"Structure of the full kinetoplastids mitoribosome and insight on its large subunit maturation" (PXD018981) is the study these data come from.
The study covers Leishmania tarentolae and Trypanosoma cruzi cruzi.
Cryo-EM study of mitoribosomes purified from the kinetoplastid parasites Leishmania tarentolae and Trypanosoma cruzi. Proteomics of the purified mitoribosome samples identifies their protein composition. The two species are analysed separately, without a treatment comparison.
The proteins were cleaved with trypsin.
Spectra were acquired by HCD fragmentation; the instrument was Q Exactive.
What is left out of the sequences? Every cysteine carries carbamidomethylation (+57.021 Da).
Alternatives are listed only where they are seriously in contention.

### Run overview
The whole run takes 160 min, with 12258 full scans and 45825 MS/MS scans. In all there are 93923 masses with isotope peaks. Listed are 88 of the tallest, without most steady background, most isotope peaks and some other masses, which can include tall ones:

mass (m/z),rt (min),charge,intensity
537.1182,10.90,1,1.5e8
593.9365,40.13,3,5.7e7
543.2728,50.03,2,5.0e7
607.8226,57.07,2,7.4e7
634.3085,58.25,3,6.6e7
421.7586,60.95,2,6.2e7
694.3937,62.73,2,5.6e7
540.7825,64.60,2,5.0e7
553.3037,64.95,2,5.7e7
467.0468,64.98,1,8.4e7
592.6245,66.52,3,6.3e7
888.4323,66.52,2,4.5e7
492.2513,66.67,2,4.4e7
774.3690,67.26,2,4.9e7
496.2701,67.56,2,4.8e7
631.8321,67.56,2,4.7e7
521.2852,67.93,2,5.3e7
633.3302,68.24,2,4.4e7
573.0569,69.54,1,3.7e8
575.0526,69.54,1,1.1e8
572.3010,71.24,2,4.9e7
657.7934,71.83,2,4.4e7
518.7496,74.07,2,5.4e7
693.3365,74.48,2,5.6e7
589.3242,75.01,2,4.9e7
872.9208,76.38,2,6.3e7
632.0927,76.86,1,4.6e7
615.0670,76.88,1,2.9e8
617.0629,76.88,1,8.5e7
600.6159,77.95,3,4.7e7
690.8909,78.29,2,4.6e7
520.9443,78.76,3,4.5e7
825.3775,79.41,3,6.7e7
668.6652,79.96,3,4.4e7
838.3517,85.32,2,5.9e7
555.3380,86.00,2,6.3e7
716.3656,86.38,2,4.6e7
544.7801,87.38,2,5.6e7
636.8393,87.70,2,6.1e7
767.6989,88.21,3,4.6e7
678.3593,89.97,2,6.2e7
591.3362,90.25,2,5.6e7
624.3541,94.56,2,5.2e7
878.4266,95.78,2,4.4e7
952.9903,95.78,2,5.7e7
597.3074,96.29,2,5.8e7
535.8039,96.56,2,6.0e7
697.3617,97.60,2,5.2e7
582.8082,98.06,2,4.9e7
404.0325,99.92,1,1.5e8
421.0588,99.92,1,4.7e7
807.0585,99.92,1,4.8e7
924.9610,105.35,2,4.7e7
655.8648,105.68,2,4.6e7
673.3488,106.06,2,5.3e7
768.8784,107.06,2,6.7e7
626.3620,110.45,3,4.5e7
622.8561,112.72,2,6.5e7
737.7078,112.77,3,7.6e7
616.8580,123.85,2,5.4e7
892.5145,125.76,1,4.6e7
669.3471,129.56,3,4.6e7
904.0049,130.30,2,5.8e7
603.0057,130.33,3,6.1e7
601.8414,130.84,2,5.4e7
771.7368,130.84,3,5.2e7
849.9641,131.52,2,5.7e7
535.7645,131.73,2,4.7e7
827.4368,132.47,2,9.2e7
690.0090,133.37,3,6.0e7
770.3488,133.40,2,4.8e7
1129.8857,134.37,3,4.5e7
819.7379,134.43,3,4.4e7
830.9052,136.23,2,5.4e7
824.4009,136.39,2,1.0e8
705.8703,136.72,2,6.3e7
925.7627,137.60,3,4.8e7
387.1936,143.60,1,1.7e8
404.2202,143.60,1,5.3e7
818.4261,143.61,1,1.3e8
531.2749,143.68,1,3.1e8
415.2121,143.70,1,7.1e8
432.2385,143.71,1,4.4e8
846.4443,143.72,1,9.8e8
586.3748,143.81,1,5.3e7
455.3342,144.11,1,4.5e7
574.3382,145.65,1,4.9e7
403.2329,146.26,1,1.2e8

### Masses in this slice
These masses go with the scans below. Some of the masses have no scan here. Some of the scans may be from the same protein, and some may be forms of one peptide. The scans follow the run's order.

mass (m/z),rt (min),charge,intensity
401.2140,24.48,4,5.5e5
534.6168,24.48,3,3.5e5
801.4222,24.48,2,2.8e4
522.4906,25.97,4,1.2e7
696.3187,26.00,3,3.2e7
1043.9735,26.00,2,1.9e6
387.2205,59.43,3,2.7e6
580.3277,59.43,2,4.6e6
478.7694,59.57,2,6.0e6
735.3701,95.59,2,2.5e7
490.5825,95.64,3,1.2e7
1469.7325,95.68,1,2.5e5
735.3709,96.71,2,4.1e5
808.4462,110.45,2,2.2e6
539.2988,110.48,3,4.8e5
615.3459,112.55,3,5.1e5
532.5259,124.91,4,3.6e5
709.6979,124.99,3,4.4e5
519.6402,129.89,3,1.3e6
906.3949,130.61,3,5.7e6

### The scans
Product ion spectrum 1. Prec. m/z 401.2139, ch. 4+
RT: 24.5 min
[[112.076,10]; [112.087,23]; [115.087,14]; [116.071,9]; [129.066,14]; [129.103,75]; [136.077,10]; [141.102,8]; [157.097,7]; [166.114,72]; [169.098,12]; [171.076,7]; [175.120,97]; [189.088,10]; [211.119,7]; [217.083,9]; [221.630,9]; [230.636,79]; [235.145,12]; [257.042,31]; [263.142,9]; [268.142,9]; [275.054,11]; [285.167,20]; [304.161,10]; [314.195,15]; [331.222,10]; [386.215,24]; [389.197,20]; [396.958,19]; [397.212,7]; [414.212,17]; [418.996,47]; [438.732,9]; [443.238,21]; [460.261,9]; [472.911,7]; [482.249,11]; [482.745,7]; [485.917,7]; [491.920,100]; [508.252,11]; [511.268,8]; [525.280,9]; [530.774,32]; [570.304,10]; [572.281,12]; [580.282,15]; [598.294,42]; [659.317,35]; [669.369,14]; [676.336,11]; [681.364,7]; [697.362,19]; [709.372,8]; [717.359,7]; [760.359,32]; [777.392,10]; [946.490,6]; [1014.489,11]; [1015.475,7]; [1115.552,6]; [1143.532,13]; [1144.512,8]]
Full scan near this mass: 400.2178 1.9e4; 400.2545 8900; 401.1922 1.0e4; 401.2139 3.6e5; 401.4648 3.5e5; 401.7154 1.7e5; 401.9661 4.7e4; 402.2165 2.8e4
Interpreted peaks: y1 +R = 175.120, y2 +R = 331.222, y2++ = 166.114, y3 +E = 460.261, y3++ = 230.636, y5 +QE = 717.359, y8++ +TEL = 530.774, y11+++ +QWV = 491.920, b3 +KQW = 443.238, y2-NH3 = 314.195, y3-H2O++ = 221.630, y4-NH3 = 572.281, b4-NH3 = 525.280, b4-NH3++ = 263.142, precursor-NH3++++ = 396.958, internal-QWV = 414.212, imm(R-NH3) = 112.087, precursor-NH3++++ 13C = 397.212
Potential peptides:
#1 KQWVTELQEERR (confidence 0.99)

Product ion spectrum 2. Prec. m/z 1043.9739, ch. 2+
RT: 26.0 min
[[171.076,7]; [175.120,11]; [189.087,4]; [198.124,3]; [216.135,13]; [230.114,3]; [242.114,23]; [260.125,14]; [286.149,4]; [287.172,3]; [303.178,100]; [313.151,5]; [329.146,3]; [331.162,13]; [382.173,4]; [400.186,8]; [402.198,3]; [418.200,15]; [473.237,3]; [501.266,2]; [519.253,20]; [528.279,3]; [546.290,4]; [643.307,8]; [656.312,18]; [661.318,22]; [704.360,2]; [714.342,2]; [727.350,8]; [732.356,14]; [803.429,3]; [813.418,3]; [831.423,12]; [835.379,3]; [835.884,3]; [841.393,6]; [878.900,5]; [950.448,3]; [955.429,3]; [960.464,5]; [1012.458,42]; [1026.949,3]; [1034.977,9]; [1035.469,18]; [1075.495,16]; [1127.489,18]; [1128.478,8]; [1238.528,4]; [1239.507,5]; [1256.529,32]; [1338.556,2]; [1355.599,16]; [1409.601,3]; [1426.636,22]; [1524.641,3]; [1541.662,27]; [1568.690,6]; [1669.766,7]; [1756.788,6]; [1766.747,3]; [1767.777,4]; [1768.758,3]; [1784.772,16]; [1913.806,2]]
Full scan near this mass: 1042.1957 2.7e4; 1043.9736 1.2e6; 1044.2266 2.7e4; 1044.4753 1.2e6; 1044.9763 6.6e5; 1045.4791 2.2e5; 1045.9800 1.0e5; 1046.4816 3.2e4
Interpreted peaks: y1 +R = 175.120, y2 +Q = 303.178, y4 +TD = 519.253, y5 +H = 656.312, y6 +A = 727.350, y7 +N = 841.393, y8 +N = 955.429, y9 +G = 1012.458, y10 +D = 1127.489, y11 +E = 1256.529, y12 +V = 1355.599, y13 +A = 1426.636, y14 +D = 1541.662, y16 +SK = 1756.788, y16++ = 878.900, b2 +ST = 189.087, b3 +A = 260.125, b4 +A = 331.162, b6 +SK = 546.290, b7 +D = 661.318, b8 +A = 732.356, b9 +V = 831.423, b10 +E = 960.464, b11 +D = 1075.495, b16 = 1568.690, b17++ +T = 835.379, b18 +D = 1784.772, y2-NH3 = 286.149, y11-H2O = 1238.528, y11-NH3 = 1239.507, y13-NH3 = 1409.601, y14-NH3 = 1524.641, b2-H2O = 171.076, b3-H2O = 242.114, b4-H2O = 313.151, b5-H2O = 400.186, b6-H2O = 528.279, b7-H2O = 643.307, b8-H2O = 714.342, b9-H2O = 813.418, b18-H2O = 1766.747, a8 = 704.360, a9 = 803.429, precursor-H2O++ = 1034.977, precursor-NH3++ = 1035.469, internal-SK-H2O = 198.124, internal-SK = 216.135, internal-AAS = 230.114, internal-ASK = 287.172, internal-ASKD = 402.198, b17++ 13C = 835.884
Potential peptides:
#1 STAASKDAVEDGNNAHTDQR (confidence 0.99)

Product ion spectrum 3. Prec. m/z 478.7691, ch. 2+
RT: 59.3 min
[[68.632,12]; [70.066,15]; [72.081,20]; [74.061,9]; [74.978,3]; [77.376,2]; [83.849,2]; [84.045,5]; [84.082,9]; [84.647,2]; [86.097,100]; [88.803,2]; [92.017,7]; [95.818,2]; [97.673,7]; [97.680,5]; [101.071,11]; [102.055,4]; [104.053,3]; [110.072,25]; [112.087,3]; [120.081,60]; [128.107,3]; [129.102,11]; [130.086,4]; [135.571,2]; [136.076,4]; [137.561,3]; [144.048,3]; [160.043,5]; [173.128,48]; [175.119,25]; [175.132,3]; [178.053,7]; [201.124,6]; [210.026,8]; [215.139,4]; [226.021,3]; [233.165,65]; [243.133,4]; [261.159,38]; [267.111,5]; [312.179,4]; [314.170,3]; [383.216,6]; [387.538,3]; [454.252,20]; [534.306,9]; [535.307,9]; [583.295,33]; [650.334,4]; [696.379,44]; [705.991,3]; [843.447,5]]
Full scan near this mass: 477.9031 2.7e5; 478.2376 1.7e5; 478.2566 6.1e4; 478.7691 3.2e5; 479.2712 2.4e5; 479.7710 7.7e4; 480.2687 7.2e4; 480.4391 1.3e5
Interpreted peaks: y1 +R = 175.119, y2 +H = 312.179, y3 +A = 383.216, y4 +A = 454.252, y5 +E = 583.295, y6 +L = 696.379, y7 +F = 843.447, b2 +LF = 261.159, a2 = 233.165, internal-LE-CO = 215.139, internal-LE = 243.133, internal-LEA = 314.170, imm(E-H2O) = 84.045, imm(L/I) = 86.097, imm(E) = 102.055, imm(H) = 110.072, imm(R-NH3) = 112.087, imm(F) = 120.081
Potential peptides:
#1 LFLEAAHR (confidence 0.99)

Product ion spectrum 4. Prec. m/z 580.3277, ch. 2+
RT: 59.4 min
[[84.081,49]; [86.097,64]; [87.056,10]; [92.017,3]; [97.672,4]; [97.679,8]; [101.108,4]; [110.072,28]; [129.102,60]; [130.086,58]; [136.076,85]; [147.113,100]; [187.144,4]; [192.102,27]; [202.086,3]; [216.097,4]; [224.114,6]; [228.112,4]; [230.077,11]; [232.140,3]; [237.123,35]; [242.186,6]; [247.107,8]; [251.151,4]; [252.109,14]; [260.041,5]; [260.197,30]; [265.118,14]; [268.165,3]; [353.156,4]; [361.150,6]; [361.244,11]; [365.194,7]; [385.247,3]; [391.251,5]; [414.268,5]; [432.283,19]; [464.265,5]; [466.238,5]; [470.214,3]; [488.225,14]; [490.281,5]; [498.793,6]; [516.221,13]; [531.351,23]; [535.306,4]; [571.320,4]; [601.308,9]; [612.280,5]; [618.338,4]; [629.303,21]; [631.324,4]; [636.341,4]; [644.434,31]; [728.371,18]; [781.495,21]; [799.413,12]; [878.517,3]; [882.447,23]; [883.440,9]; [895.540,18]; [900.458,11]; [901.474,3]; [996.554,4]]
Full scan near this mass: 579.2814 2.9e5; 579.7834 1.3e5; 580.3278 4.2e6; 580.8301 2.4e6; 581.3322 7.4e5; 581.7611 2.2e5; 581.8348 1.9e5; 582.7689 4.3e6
Interpreted peaks: y1 +K = 147.113, y2 +L = 260.197, y3 +T = 361.244, y4 +A = 432.283, y5 +V = 531.351, y6 +L = 644.434, y7 +H = 781.495, y7++ = 391.251, y8 +N = 895.540, y9++ +T = 498.793, b2 +YT = 265.118, b4 +NH = 516.221, b5 +L = 629.303, b6 +V = 728.371, b7 +A = 799.413, b8 +T = 900.458, y1-H2O = 129.102, y1-NH3 = 130.086, y2-H2O = 242.186, y4-H2O = 414.268, y8-NH3 = 878.517, y9-NH3++ = 490.281, b2-H2O = 247.107, b3-H2O = 361.150, b5-NH3 = 612.280, b8-H2O = 882.447, b8-NH3 = 883.440, a2 = 237.123, a4 = 488.225, a5 = 601.308, precursor-H2O++ = 571.320, internal-TN = 216.097, internal-NH-CO = 224.114, internal-HL = 251.151, internal-NH = 252.109, internal-TNH = 353.156, internal-NHL = 365.194, internal-LVAT = 385.247, internal-NHLV = 464.265, internal-TNHL = 466.238, imm(K-NH3) = 84.081, imm(L/I) = 86.097, imm(N) = 87.056, imm(K) = 101.108, imm(H) = 110.072, imm(Y) = 136.076
Potential peptides:
#1 YTNHLVATLK (confidence 0.99)

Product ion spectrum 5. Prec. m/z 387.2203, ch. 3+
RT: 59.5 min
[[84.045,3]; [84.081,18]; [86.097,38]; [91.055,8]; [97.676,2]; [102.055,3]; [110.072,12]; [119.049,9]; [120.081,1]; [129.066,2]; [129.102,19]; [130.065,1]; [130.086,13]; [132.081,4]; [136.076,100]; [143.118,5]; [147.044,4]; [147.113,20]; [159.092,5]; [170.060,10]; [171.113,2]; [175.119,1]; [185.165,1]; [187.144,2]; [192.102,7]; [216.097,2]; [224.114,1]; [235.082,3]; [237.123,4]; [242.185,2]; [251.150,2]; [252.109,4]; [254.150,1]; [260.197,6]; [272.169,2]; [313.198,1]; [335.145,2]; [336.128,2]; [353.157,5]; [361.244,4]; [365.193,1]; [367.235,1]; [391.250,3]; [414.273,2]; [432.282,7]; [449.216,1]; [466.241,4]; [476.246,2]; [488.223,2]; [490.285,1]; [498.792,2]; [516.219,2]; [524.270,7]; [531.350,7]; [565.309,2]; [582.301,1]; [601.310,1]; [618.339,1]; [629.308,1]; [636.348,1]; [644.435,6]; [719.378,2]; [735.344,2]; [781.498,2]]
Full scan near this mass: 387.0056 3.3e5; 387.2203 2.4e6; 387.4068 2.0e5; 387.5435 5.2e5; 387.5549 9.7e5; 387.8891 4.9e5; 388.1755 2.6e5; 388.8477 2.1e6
The same neutral mass as scan 4, in a different charge state and at about the same time. Recurring here: scan 4's y2, y3, y4, y5, y6, y7, y7++ and y9++.
Interpreted peaks: y1 +K = 147.113, y2 +L = 260.197, y3 +T = 361.244, y4 +A = 432.282, y5 +V = 531.350, y6 +L = 644.435, y7 +H = 781.498, y7++ = 391.250, y9++ +TN = 498.792, b4 = 516.219, b5 +L = 629.308, y1-H2O = 129.102, y1-NH3 = 130.086, y2-H2O = 242.185, y4-H2O = 414.273, y9-NH3++ = 490.285, a2 = 237.123, a4 = 488.223, a5 = 601.310, internal-VA-CO = 143.118, internal-VA = 171.113, internal-TN = 216.097, internal-NH-CO = 224.114, internal-HL = 251.150, internal-NH = 252.109, internal-TNH-H2O = 335.145, internal-TNH = 353.157, internal-NHL = 365.193, internal-TNHL = 466.241, imm(K-NH3) = 84.081, imm(L/I) = 86.097, imm(H) = 110.072, imm(Y) = 136.076
Potential peptides:
#1 YTNHLVATLK (confidence 0.99)

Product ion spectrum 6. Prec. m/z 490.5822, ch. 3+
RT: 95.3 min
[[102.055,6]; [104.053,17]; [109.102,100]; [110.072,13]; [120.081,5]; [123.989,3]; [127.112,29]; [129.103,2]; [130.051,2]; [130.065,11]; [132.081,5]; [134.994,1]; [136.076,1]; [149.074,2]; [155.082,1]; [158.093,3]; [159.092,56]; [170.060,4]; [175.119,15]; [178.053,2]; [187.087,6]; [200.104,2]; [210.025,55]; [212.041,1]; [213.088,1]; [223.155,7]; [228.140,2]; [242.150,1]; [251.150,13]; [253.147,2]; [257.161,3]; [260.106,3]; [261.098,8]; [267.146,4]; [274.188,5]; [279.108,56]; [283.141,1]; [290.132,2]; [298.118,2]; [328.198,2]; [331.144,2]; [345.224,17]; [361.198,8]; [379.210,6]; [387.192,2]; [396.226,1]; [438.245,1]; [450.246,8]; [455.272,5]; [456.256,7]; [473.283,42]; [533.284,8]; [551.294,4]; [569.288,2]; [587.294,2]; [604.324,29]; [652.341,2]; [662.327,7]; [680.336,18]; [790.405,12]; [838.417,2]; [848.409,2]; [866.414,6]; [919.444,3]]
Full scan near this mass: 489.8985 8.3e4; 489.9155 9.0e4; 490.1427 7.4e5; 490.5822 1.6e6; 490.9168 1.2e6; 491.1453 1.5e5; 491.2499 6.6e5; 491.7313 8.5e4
Interpreted peaks: y1 +R = 175.119, y2 +V = 274.188, y3 +A = 345.224, y4 +Q = 473.283, y5 +M = 604.324, y6 +W = 790.405, y7 +E = 919.444, b2 +HL = 251.150, b3 +Q = 379.210, b4 +A = 450.246, b5 +T = 551.294, b6 +E = 680.336, b7 +W = 866.414, y1-NH3 = 158.093, y2-NH3 = 257.161, y3-NH3 = 328.198, y4-H2O = 455.272, y4-NH3 = 456.256, y5-NH3 = 587.294, y6-NH3++ = 387.192, b3-H2O = 361.198, b5-H2O = 533.284, b5-H2O++ = 267.146, b6-H2O = 662.327, b7-H2O = 848.409, a2 = 223.155, a6 = 652.341, a7 = 838.417, internal-QA = 200.104, internal-LQ = 242.150, internal-MQ = 260.106, internal-MQA = 331.144, imm(E) = 102.055, imm(M) = 104.053, imm(H) = 110.072, imm(W) = 159.092
Potential peptides:
#1 HLQATEWMQAVR (confidence 0.99)

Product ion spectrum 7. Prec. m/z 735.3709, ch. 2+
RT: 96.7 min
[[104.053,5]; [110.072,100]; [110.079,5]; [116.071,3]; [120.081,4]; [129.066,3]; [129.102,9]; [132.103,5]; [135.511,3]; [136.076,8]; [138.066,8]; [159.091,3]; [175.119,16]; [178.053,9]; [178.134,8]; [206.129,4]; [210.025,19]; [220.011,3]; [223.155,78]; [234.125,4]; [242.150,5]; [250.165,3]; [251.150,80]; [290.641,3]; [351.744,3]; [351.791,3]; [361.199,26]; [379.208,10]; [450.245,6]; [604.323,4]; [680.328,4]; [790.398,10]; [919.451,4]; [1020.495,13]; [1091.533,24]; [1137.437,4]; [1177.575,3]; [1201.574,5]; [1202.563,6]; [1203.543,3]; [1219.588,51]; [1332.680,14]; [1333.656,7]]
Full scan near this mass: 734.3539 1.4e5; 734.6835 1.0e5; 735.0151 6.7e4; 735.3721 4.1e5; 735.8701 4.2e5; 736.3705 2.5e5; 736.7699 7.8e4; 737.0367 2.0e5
The same neutral mass as scan 6, at another charge. Recurring here: scan 6's b2, b3, b4, b6, y1, y5, y6 and y7.
Interpreted peaks: y1 +R = 175.119, y5 = 604.323, y6 +W = 790.398, y7 +E = 919.451, y8 +T = 1020.495, y9 +A = 1091.533, y10 +Q = 1219.588, y11 +L = 1332.680, b2 +HL = 251.150, b3 +Q = 379.208, b4 +A = 450.245, b6 +TE = 680.328, y10-H2O = 1201.574, y10-NH3 = 1202.563, b3-H2O = 361.199, a2 = 223.155, internal-LQ = 242.150, imm(M) = 104.053, imm(H) = 110.072, imm(W) = 159.091
Potential peptides:
#1 HLQATEWMQAVR (confidence 0.99)

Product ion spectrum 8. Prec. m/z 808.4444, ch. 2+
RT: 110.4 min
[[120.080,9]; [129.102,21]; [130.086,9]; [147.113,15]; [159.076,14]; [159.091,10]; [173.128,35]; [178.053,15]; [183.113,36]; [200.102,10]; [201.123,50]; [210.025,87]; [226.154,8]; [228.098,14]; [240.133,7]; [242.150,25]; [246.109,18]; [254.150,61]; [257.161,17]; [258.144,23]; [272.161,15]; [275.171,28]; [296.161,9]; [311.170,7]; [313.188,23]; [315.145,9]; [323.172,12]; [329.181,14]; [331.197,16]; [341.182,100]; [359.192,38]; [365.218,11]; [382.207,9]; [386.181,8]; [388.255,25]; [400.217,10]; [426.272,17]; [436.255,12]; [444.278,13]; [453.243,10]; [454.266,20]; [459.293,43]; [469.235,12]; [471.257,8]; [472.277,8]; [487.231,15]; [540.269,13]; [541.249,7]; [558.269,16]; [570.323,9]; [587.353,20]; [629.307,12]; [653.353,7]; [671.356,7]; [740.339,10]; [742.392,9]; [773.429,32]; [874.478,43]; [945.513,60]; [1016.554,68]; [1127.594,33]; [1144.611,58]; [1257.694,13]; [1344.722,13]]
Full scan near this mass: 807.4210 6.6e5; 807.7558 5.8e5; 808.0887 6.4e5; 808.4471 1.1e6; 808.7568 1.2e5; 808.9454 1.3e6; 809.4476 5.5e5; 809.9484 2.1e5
Interpreted peaks: y1 +K = 147.113, y2 +Q = 275.171, y3 +I = 388.255, y4 +A = 459.293, y5 +Q = 587.353, y6 +W = 773.429, y7 +T = 874.478, y8 +A = 945.513, y9 +A = 1016.554, y10 +Q = 1144.611, y11 +I = 1257.694, y12 +S = 1344.722, b2 +LS = 201.123, b3 +A = 272.161, b4 +S = 359.192, b5 +I = 472.277, y1-H2O = 129.102, y1-NH3 = 130.086, y2-H2O = 257.161, y2-NH3 = 258.144, y5-NH3 = 570.323, y10-NH3 = 1127.594, b2-H2O = 183.113, b3-H2O = 254.150, b4-H2O = 341.182, b5-H2O = 454.266, a2 = 173.128, a4 = 331.197, a5 = 444.278, internal-SA = 159.076, internal-QA = 200.102, internal-SAS-H2O = 228.098, internal-IQ = 242.150, internal-SAS = 246.109, internal-SIQ-H2O = 311.170, internal-IQA = 313.188, internal-WQ = 315.145, internal-SIQ = 329.181, internal-WQA = 386.181, internal-ASIQ = 400.217, internal-ATWQ = 487.231, imm(W) = 159.091
Potential peptides:
#1 LSASIQAATWQAIQK (confidence 0.99)

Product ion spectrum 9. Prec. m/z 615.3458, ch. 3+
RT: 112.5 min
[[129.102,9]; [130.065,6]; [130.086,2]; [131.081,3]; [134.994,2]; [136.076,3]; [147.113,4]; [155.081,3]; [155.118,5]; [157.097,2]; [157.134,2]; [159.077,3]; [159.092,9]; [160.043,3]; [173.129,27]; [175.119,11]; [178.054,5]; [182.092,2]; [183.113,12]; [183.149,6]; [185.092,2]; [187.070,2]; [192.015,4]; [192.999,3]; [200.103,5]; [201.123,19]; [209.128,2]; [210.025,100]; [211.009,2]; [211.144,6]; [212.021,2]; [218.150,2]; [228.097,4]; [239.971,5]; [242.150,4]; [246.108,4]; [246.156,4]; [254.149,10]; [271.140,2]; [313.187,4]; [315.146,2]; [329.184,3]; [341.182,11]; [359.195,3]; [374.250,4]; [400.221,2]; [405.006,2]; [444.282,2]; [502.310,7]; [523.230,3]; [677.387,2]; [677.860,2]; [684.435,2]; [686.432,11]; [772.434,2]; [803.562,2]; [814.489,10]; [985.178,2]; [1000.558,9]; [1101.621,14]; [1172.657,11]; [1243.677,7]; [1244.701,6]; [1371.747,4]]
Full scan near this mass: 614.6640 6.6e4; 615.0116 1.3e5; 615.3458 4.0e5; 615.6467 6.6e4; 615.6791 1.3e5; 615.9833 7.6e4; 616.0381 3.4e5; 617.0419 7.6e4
Interpreted peaks: y1 +R = 175.119, y2 +A = 246.156, y3 +K = 374.250, y4 +Q = 502.310, y6 +AI = 686.432, y7 +Q = 814.489, y8 +W = 1000.558, y9 +T = 1101.621, y10 +A = 1172.657, y11 +A = 1243.677, y12 +Q = 1371.747, b2 +LS = 201.123, b4 +AS = 359.195, y12-NH3++ = 677.860, b2-H2O = 183.113, b3-H2O = 254.149, b4-H2O = 341.182, a2 = 173.129, internal-SA-CO = 131.081, internal-SA = 159.077, internal-QA = 200.103, internal-SAS-H2O = 228.097, internal-IQ = 242.150, internal-SAS = 246.108, internal-QAA = 271.140, internal-IQA = 313.187, internal-WQ = 315.146, internal-SIQ = 329.184, internal-ASIQ = 400.221, imm(W) = 159.092
Potential peptides:
#1 LSASIQAATWQAIQKAR selected as M+1 (confidence 0.99)

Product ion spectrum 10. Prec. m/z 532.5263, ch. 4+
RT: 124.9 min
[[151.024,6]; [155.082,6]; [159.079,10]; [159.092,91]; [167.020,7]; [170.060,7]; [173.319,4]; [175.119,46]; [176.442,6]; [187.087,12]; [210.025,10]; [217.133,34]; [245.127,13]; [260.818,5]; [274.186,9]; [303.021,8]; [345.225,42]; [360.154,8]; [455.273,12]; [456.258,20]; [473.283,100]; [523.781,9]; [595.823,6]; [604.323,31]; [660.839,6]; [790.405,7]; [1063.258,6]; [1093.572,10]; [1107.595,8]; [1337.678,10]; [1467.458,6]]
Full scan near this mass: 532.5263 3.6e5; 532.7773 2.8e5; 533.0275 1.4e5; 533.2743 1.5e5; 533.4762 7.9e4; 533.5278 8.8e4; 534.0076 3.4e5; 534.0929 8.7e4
Against scan 7, this peptide measures about 657.35 Da heavier. Recurring here: scan 7's y1, y5 and y6. Shifted by that mass: that scan's b4 to 1107.595 (b10 here), b6 to 1337.678 (b12 here).
Interpreted peaks: y1 +R = 175.119, y2 +V = 274.186, y3 +A = 345.225, y4 +Q = 473.283, y5 +M = 604.323, y6 +W = 790.405, b2 +PF = 245.127, b3 +D = 360.154, b10 = 1107.595, b12 +TE = 1337.678, y4-H2O = 455.273, y4-NH3 = 456.258, b11-H2O++ = 595.823, b12-NH3++ = 660.839, a2 = 217.133, imm(W) = 159.092
Potential peptides:
#1 PFDGLKHLQATEWMQAVR (confidence 0.99)

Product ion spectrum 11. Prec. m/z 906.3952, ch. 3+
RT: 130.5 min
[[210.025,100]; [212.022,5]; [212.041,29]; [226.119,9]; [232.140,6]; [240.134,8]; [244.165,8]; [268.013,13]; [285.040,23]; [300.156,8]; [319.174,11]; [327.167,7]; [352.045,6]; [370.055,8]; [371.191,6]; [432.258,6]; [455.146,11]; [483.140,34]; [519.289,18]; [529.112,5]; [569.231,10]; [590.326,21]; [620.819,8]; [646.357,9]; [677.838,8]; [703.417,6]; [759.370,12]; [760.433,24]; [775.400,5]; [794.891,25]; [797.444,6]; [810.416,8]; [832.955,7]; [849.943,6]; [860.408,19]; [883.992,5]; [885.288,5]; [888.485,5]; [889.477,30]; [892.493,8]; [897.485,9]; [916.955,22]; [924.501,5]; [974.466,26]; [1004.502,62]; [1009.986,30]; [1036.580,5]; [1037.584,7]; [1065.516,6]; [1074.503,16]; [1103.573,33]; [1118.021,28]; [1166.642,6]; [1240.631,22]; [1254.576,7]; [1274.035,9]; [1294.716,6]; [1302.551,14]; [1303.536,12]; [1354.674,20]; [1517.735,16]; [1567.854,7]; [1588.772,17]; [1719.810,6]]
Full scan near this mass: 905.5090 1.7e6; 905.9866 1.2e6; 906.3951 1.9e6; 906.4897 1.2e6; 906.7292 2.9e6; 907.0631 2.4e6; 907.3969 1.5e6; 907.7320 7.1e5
Interpreted peaks: no assignments
Potential peptides: not identified

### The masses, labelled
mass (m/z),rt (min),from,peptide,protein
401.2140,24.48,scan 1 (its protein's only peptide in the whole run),KQWVTELQEERR,Uncharacterized protein (A0A2V2XP66) (rests on one peptide)
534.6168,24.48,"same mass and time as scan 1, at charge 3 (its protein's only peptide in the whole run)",KQWVTELQEERR,Uncharacterized protein (A0A2V2XP66) (rests on one peptide)
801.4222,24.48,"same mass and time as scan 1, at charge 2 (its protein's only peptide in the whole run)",KQWVTELQEERR,Uncharacterized protein (A0A2V2XP66) (rests on one peptide)
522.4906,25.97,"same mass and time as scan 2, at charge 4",STAASKDAVEDGNNAHTDQR,Uncharacterized protein (A0A640K7D3)
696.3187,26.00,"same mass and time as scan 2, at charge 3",STAASKDAVEDGNNAHTDQR,Uncharacterized protein (A0A640K7D3)
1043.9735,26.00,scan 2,STAASKDAVEDGNNAHTDQR,Uncharacterized protein (A0A640K7D3)
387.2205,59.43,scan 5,YTNHLVATLK,Uncharacterized protein (A0A640K7D3)
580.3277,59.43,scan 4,YTNHLVATLK,Uncharacterized protein (A0A640K7D3)
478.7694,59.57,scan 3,LFLEAAHR,Uncharacterized protein (A0A640K7D3)
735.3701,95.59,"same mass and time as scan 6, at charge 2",HLQATEWMQAVR,Uncharacterized protein (A0A640K7D3)
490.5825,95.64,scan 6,HLQATEWMQAVR,Uncharacterized protein (A0A640K7D3)
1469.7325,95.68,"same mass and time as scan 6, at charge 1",HLQATEWMQAVR,Uncharacterized protein (A0A640K7D3)
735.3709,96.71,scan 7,HLQATEWMQAVR,Uncharacterized protein (A0A640K7D3)
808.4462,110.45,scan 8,LSASIQAATWQAIQK,Uncharacterized protein (A0A640K7D3)
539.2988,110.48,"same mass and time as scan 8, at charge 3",LSASIQAATWQAIQK,Uncharacterized protein (A0A640K7D3)
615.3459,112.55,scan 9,LSASIQAATWQAIQKAR selected as M+1,Uncharacterized protein (A0A640K7D3)
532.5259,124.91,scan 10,PFDGLKHLQATEWMQAVR,Uncharacterized protein (A0A640K7D3)
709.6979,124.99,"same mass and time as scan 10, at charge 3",PFDGLKHLQATEWMQAVR,Uncharacterized protein (A0A640K7D3)
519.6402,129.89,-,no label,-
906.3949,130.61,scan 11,no label,-

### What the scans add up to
- Scans 2, 3, 4, 5, 6, 7, 8, 9 and 10: 7 peptides of Uncharacterized protein (LtaPh_0305800, A0A640K7D3). These scans cover residues 70-79, 82-89, 173-189, 227-244 and 256-275 of its 388 residues.